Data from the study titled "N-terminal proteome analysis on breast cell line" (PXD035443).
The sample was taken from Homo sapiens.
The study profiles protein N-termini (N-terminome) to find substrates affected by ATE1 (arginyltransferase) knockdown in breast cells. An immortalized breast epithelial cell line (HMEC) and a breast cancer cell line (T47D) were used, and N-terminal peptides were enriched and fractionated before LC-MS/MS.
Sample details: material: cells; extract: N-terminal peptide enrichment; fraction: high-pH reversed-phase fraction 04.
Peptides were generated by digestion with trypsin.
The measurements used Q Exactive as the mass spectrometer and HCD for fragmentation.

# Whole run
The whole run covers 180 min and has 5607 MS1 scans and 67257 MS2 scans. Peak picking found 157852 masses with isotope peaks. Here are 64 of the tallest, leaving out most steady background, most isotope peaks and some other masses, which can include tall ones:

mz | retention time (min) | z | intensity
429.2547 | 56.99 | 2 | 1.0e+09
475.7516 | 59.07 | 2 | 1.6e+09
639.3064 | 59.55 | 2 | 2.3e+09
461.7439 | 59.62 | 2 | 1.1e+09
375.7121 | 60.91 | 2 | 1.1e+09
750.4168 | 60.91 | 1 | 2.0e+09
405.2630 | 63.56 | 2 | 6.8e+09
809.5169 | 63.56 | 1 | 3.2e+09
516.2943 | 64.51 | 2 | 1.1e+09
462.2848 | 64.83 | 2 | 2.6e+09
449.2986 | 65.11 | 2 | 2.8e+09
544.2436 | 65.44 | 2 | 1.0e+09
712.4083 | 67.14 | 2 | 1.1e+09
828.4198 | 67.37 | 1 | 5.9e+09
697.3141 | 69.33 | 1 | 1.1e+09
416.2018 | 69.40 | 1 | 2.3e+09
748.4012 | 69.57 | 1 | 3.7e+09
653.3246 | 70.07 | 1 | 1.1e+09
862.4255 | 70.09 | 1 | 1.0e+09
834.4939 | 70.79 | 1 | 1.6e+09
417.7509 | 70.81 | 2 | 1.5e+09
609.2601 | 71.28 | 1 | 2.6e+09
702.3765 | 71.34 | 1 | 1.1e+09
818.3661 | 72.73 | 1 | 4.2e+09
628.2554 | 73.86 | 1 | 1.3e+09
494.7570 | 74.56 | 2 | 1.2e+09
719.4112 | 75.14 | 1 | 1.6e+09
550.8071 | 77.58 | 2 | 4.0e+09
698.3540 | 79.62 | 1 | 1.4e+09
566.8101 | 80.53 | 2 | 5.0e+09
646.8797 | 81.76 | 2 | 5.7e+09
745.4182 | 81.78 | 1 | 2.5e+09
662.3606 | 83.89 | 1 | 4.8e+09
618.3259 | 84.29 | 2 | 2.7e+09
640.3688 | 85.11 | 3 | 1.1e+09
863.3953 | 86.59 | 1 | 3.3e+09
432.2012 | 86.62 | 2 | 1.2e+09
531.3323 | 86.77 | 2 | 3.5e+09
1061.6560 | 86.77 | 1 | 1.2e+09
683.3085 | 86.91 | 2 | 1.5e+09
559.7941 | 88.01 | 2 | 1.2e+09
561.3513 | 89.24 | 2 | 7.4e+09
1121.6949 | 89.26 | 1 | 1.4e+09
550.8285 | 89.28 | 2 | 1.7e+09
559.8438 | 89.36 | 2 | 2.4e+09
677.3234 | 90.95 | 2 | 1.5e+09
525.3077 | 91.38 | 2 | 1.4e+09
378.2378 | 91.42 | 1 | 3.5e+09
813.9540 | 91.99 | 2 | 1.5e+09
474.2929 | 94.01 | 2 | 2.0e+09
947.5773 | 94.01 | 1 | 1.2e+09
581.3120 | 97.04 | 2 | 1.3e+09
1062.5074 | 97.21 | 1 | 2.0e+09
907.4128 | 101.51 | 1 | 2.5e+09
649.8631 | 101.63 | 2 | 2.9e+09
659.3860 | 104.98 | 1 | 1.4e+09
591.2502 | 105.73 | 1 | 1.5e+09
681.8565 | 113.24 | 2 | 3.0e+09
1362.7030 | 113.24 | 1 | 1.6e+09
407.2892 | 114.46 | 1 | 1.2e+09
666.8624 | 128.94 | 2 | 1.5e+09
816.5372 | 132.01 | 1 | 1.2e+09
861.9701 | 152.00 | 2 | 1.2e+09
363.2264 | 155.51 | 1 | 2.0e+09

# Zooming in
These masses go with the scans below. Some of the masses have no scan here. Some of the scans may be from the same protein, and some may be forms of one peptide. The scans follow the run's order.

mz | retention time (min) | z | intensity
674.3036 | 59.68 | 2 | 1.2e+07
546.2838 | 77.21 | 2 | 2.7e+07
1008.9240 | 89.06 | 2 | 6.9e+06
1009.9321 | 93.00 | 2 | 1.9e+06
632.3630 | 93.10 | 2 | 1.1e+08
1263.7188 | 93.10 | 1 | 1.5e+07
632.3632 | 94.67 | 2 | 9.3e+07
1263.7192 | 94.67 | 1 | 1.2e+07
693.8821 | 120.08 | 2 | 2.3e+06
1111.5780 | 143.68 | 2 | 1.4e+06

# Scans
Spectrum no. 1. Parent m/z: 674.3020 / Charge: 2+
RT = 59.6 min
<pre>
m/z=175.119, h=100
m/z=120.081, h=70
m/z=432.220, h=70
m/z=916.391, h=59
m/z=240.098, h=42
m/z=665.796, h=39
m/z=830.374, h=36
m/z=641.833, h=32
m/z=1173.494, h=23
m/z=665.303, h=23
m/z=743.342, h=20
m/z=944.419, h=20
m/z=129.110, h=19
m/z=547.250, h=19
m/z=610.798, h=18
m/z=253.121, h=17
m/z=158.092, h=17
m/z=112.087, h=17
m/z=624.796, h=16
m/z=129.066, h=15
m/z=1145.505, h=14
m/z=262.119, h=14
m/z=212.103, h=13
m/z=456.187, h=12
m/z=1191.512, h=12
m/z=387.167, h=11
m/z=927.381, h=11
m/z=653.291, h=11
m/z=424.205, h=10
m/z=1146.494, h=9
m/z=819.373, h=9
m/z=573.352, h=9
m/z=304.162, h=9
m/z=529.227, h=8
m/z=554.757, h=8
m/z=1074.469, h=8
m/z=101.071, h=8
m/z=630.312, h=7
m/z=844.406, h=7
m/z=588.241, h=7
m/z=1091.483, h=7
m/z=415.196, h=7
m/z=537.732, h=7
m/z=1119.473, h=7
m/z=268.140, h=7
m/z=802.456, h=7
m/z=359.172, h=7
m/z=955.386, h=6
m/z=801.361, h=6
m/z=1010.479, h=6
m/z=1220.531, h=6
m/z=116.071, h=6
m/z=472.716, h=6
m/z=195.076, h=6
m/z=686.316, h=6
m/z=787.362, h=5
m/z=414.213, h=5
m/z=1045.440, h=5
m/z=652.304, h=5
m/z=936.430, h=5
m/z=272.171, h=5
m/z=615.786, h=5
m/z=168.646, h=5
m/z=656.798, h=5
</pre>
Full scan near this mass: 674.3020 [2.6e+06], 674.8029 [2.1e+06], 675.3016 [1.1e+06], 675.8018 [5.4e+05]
Assignment: [-17.0265]-QQFNSGRDQER
P(correct): 99%
From: SR-related and CTD-associated factor 4 (SCAF4, O95104)
Ions assigned: 175.12 -> y1; 120.08 -> immonium F; 432.22 -> y3; 916.39 -> b8; 240.10 -> b2; 665.80 -> p-NH3++; 830.37 -> y7-NH3; 1173.49 -> b10; 665.30 -> p-H2O++; 743.34 -> y6-NH3; 944.42 -> y8-NH3; 547.25 -> y4; 158.09 -> y1-NH3; 112.09 -> immonium R-NH3; 1145.51 -> a10; 262.12 -> int(FN); 212.10 -> a2; 387.17 -> b3; 424.21 -> y7++; 304.16 -> y2; 554.76 -> y9++; 101.07 -> immonium Q; 588.24 -> b5; 1091.48 -> y9-NH3; 415.20 -> y3-NH3; 359.17 -> a3; 801.36 -> b7; 472.72 -> y8-NH3++; 686.32 -> y5-NH3; 414.21 -> y3-H2O

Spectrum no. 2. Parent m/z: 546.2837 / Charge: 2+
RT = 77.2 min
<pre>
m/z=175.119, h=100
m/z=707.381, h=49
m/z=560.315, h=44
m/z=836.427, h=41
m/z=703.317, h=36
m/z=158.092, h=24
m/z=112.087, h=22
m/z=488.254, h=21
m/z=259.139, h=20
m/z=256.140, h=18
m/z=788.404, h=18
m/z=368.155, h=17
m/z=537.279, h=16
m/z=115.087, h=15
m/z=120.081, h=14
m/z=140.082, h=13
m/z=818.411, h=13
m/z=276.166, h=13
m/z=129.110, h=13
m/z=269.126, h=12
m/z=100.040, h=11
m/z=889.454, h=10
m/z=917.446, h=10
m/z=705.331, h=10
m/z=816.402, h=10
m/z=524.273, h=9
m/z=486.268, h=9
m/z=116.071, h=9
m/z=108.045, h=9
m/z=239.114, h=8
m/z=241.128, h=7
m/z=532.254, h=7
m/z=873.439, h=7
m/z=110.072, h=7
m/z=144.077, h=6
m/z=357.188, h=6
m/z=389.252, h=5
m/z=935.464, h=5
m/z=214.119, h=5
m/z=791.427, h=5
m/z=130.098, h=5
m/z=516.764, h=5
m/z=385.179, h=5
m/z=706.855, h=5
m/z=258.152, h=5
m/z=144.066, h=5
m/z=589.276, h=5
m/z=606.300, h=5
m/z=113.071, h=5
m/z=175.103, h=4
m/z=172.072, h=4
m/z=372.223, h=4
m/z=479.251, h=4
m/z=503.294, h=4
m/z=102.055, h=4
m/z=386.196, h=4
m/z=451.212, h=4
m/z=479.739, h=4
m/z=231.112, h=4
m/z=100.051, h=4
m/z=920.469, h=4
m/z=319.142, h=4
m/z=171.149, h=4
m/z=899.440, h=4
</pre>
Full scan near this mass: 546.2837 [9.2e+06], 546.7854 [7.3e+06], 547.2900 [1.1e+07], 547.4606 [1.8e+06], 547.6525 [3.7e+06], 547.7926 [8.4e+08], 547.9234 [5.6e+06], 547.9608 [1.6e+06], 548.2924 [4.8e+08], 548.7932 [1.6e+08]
Assignment: [+42.0106]-GREFGNLTR
P(correct): 99%
From: Cytochrome b-c1 complex subunit 8 (UQCRQ, O14949)
Ions assigned: 175.12 -> y1; 707.38 -> y6; 560.32 -> y5; 836.43 -> y7; 703.32 -> b6; 158.09 -> y1-NH3; 112.09 -> immonium R-NH3; 488.25 -> y8-NH3++; 259.14 -> y2-NH3; 256.14 -> b2; 788.40 -> a7; 368.16 -> b3-NH3; 537.28 -> p-H2O++; 120.08 -> immonium F; 818.41 -> y7-H2O; 276.17 -> y2; 100.04 -> b1; 889.45 -> a8; 917.45 -> b8; 816.40 -> b7; 486.27 -> y4-NH3; 239.11 -> b2-NH3; 532.25 -> b4; 144.08 -> int(GN-CO); 357.19 -> a3; 389.25 -> y3; 385.18 -> b3; 258.15 -> y2-H2O; 589.28 -> b5; 172.07 -> int(GN); 372.22 -> y3-NH3; 503.29 -> y4; 102.06 -> immonium E; 319.14 -> int(FGN); 899.44 -> b8-H2O

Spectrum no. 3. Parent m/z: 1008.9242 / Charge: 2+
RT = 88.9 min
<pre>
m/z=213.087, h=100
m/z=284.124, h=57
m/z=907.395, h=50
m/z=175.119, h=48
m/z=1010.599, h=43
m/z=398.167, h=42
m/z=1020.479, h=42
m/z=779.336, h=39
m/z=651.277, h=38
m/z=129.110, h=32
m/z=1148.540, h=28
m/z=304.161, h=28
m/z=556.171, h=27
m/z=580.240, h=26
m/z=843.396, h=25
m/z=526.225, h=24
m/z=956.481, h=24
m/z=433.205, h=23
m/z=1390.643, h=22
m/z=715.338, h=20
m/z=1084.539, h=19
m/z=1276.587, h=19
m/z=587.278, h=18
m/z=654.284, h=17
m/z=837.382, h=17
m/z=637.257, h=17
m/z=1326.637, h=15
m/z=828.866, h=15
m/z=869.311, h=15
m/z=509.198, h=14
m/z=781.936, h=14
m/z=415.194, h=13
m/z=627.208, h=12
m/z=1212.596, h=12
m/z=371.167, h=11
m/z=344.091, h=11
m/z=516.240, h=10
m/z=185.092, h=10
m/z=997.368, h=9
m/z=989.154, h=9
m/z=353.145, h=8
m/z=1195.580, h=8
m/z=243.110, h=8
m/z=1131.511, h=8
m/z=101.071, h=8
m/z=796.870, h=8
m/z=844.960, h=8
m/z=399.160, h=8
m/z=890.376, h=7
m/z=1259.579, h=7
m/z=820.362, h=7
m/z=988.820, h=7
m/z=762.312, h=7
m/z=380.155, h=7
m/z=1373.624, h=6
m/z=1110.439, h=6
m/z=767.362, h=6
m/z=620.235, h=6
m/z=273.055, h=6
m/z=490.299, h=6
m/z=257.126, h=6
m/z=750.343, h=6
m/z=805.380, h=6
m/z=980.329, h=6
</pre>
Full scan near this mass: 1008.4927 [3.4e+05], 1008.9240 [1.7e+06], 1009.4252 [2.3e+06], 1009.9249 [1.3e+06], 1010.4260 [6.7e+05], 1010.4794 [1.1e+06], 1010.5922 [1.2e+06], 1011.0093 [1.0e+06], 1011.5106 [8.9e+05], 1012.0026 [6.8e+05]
Assignment: C[+39.9949]EAPDANQQLQQAM[+15.9949]EER
P(correct): 75%
From: Golgin subfamily A member 2 (GOLGA2, Q08379), if the peptide is right
Ions assigned: 213.09 -> int(PD); 284.12 -> int(APD); 907.40 -> y7; 175.12 -> y1; 398.17 -> int(PDAN); 1020.48 -> y8; 779.34 -> y6; 651.28 -> y5; 1148.54 -> y9; 304.16 -> y2; 556.17 -> b5; 580.24 -> y4; 843.40 -> y7-CH4SO; 526.23 -> int(PDANQ); 956.48 -> y8-CH4SO; 433.21 -> y3; 1390.64 -> y11; 715.34 -> y6-CH4SO; 1084.54 -> y9-CH4SO; 1276.59 -> y10; 587.28 -> y5-CH4SO; 654.28 -> int(PDANQQ); 837.38 -> y14++; 1326.64 -> y11-CH4SO; 828.87 -> y14-NH3++; 869.31 -> b8; 415.19 -> y3-H2O; 627.21 -> b6; 1212.60 -> y10-CH4SO; 371.17 -> int(NQQ); 344.09 -> b3; 516.24 -> y4-CH4SO; 185.09 -> int(PD-CO); 997.37 -> b9; 243.11 -> int(NQ); 1131.51 -> y9-NH3; 101.07 -> immonium Q; 890.38 -> y7-NH3; 1259.58 -> y10-NH3; 762.31 -> y6-NH3; 1373.62 -> y11-NH3; 273.06 -> b2; 257.13 -> int(QQ); 805.38 -> y14-CH4SO++

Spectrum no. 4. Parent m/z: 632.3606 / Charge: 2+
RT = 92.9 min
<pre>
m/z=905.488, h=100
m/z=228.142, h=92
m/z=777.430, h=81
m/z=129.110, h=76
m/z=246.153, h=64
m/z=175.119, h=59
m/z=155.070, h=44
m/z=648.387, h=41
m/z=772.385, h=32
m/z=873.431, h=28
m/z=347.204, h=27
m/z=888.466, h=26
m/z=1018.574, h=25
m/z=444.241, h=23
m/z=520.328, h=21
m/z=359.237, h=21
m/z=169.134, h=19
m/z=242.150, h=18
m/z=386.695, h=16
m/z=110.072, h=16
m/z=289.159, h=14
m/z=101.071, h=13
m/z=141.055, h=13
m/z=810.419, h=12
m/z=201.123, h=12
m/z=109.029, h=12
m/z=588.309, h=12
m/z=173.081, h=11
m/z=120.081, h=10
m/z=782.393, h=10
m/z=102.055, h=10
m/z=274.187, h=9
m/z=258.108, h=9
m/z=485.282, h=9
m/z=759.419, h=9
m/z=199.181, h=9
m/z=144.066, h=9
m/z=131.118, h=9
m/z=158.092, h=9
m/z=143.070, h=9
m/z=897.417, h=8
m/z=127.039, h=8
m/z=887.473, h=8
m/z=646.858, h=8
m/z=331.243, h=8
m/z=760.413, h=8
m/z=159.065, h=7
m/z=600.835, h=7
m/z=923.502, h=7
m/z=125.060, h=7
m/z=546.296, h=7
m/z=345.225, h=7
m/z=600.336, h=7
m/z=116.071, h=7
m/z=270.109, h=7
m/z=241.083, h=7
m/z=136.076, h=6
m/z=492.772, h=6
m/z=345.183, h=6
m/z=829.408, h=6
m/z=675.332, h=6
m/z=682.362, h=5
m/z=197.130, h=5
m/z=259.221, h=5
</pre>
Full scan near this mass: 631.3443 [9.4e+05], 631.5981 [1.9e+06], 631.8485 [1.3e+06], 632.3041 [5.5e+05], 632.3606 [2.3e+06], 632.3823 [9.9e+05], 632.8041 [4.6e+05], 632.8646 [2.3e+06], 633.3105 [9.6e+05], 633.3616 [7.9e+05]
Assignment: QIIRHEQLAR
P(correct): 90%
From: Interferon-induced very large GTPase 1 (GVINP1, Q7Z2Y8)
Ions assigned: 905.49 -> b7; 228.14 -> y2-H2O; 777.43 -> b6; 246.15 -> y2; 175.12 -> y1; 648.39 -> b5; 888.47 -> b7-NH3; 1018.57 -> b8; 444.24 -> b7-H2O++; 520.33 -> int(IIRH); 359.24 -> y3; 242.15 -> b2; 110.07 -> immonium H; 101.07 -> a1; 102.06 -> immonium E; 258.11 -> int(EQ); 759.42 -> b6-H2O; 158.09 -> y1-NH3; 887.47 -> b7-H2O; 760.41 -> b6-NH3

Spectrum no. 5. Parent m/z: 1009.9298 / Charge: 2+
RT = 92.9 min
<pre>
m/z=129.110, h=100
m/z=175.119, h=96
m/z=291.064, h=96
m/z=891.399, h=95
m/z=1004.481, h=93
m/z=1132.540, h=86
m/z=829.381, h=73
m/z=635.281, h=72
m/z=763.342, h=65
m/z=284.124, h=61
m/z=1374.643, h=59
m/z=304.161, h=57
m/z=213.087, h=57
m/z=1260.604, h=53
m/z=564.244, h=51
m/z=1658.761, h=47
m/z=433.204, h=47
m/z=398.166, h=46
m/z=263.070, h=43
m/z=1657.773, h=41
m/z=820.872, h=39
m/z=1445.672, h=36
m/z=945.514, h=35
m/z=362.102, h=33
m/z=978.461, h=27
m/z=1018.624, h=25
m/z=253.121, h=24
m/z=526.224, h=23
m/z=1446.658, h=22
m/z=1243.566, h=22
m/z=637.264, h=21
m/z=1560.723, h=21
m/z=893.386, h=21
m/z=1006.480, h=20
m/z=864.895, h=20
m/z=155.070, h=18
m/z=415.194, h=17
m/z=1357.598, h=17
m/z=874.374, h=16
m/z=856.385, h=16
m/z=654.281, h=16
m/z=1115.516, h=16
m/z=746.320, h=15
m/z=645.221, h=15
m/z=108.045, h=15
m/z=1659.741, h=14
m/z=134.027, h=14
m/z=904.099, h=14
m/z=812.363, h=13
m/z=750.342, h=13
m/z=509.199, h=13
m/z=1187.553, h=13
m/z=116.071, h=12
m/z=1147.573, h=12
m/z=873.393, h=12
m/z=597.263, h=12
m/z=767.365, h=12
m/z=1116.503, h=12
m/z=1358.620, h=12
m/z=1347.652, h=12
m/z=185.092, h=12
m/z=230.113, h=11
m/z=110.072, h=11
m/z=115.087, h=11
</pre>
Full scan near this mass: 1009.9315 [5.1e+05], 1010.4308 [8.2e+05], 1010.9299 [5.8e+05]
Assignment: no confident match

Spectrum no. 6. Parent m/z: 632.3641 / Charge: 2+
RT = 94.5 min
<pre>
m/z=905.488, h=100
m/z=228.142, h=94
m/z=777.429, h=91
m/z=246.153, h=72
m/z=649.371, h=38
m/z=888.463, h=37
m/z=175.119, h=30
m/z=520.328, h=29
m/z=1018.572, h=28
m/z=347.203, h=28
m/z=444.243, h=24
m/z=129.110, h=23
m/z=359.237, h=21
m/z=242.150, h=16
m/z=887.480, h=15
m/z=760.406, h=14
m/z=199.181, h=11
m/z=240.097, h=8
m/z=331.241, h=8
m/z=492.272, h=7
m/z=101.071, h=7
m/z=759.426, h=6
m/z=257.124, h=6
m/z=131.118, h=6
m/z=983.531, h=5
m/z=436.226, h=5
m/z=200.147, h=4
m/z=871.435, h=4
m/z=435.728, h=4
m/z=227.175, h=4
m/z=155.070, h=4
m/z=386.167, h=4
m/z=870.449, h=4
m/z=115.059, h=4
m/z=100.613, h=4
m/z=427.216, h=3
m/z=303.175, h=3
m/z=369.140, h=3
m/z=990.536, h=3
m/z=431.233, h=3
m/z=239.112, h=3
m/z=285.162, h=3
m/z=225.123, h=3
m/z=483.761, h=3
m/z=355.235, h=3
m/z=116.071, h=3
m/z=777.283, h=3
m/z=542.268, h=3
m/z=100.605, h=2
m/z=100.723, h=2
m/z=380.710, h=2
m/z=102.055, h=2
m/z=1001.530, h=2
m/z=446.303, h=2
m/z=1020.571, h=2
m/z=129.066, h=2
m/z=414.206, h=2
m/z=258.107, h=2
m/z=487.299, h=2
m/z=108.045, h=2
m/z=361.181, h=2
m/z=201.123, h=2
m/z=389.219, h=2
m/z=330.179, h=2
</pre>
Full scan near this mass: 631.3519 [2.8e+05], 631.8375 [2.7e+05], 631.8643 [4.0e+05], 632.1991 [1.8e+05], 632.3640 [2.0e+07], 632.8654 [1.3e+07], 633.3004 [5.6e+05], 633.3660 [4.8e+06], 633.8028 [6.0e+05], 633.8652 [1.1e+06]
Same precursor as scan 4, but 2 min later. Recurring here: scan 4's b2, b6, b7, b8, y1, y2 and y3.
Assignment: QIIRHEQLAR
P(correct): 90%
From: Interferon-induced very large GTPase 1 (GVINP1, Q7Z2Y8)
Ions assigned: 905.49 -> b7; 228.14 -> y2-H2O; 777.43 -> b6; 246.15 -> y2; 888.46 -> b7-NH3; 175.12 -> y1; 520.33 -> int(IIRH); 1018.57 -> b8; 444.24 -> b7-H2O++; 359.24 -> y3; 242.15 -> b2; 887.48 -> b7-H2O; 760.41 -> b6-NH3; 199.18 -> int(II-CO); 240.10 -> int(EQ-H2O); 101.07 -> a1; 759.43 -> b6-H2O; 227.18 -> int(II); 225.12 -> b2-NH3; 355.24 -> b3; 380.71 -> b6-NH3++; 102.06 -> immonium E; 1001.53 -> b8-NH3; 258.11 -> int(EQ); 487.30 -> y4; 389.22 -> b6++

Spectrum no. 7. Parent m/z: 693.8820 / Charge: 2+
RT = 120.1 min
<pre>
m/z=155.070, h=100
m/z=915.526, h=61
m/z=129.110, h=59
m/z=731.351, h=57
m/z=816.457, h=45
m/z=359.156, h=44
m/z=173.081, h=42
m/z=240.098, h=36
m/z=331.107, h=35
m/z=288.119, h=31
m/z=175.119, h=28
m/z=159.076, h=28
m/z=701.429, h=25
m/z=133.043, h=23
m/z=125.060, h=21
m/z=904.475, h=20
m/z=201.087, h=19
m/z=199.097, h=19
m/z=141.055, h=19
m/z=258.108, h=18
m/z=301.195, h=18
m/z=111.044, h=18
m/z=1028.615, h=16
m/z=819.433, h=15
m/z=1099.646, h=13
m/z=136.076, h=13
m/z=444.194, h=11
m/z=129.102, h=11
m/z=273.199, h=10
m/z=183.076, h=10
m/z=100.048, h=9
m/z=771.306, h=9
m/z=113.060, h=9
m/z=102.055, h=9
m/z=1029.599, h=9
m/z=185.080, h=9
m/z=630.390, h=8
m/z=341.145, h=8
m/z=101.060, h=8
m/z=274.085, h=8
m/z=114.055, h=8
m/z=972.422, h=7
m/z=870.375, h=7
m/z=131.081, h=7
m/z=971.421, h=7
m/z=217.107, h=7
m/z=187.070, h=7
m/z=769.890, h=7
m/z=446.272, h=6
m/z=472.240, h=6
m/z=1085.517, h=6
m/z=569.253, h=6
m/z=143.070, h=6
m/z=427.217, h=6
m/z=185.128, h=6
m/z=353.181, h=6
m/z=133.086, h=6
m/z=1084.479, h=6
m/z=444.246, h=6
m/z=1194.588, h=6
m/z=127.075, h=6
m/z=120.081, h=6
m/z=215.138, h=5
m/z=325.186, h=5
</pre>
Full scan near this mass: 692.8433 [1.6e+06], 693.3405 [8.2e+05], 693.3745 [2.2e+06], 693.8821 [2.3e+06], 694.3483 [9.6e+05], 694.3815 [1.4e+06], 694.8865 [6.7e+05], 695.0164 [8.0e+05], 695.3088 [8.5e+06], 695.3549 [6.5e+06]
Assignment: TGEAIVDAALSALR
P(correct): 99%
From: Protein disulfide-isomerase A6 (PDIA6, Q15084)
Ions assigned: 915.53 -> y9; 816.46 -> y8; 359.16 -> b4; 240.10 -> int(GEA-H2O); 288.12 -> b3; 175.12 -> y1; 159.08 -> b2; 701.43 -> y7; 258.11 -> int(GEA); 1028.62 -> y10; 1099.65 -> y11; 102.06 -> immonium E; 630.39 -> y6; 341.15 -> b4-H2O; 131.08 -> a2; 446.27 -> y4; 472.24 -> b5; 444.25 -> a5

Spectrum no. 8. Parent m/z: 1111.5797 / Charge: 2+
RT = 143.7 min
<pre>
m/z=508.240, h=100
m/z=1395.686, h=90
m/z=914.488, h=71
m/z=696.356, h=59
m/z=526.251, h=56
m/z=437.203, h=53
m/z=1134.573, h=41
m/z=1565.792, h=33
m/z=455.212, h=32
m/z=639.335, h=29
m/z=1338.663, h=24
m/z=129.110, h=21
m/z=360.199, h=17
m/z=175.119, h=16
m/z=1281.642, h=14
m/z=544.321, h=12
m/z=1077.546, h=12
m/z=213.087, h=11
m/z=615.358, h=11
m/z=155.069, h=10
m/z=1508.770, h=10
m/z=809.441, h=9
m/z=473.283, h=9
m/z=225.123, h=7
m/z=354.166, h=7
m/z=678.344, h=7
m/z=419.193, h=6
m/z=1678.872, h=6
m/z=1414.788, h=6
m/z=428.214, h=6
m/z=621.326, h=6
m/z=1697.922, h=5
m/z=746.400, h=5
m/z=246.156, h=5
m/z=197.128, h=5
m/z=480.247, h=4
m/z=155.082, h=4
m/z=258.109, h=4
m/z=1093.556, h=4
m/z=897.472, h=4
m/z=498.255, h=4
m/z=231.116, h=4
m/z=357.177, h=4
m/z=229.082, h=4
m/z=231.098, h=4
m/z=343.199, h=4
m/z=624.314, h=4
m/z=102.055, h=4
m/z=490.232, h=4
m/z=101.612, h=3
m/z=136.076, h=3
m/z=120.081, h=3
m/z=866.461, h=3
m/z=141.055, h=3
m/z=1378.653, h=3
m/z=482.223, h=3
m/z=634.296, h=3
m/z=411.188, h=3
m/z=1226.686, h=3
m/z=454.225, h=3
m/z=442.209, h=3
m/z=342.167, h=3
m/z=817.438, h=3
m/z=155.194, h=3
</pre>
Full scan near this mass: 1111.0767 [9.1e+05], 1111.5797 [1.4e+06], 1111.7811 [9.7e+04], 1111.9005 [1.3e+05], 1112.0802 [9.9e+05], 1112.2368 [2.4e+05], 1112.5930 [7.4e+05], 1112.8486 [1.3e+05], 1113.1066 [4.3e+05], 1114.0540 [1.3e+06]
Assignment: ELETALGIGGFGYPAMAAINAR
P(correct): 90%
From: Protein disulfide-isomerase A6 (PDIA6, Q15084)
Ions assigned: 1395.69 -> y14; 914.49 -> y9; 696.36 -> b7-H2O; 526.25 -> b5-H2O; 1134.57 -> y11; 1565.79 -> y16; 455.21 -> b4-H2O; 639.34 -> b6-H2O; 1338.66 -> y13; 360.20 -> y3; 175.12 -> y1; 1281.64 -> y12; 544.32 -> y5; 1077.55 -> y10; 213.09 -> int(ET-H2O); 615.36 -> y6; 1508.77 -> y15; 809.44 -> b8-H2O; 473.28 -> y4; 225.12 -> b2-H2O; 354.17 -> b3-H2O; 1678.87 -> y17; 746.40 -> y7; 246.16 -> y2; 231.10 -> int(ET); 343.20 -> int(TALG); 102.06 -> a1; 136.08 -> immonium Y; 120.08 -> immonium F; 866.46 -> b9-H2O; 1378.65 -> y14-NH3; 442.21 -> int(PAMAA); 817.44 -> y8

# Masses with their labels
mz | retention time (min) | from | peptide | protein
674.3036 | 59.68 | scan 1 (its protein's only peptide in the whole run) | [-17.0265]-QQFNSGRDQER | SCAF4 (rests on one peptide)
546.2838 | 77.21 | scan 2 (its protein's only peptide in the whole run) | [+42.0106]-GREFGNLTR | UQCRQ (rests on one peptide)
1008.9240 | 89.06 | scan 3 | C[+39.9949]EAPDANQQLQQAM[+15.9949]EER (uncertain) | GOLGA2, if the peptide is right
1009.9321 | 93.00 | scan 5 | unknown | -
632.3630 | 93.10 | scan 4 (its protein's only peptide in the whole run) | QIIRHEQLAR | GVINP1 (rests on one peptide)
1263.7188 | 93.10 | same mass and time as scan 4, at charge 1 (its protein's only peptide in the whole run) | QIIRHEQLAR | GVINP1 (rests on one peptide)
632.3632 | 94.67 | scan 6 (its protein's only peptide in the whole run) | QIIRHEQLAR | GVINP1 (rests on one peptide)
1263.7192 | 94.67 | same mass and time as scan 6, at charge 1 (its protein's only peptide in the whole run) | QIIRHEQLAR | GVINP1 (rests on one peptide)
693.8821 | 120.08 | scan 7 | TGEAIVDAALSALR | PDIA6
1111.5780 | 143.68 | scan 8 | ELETALGIGGFGYPAMAAINAR | PDIA6

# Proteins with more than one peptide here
- Scans 7 and 8: 2 peptides of Protein disulfide-isomerase A6 (PDIA6, Q15084). These scans cover residues 119-132 and 344-365 of its 440 residues.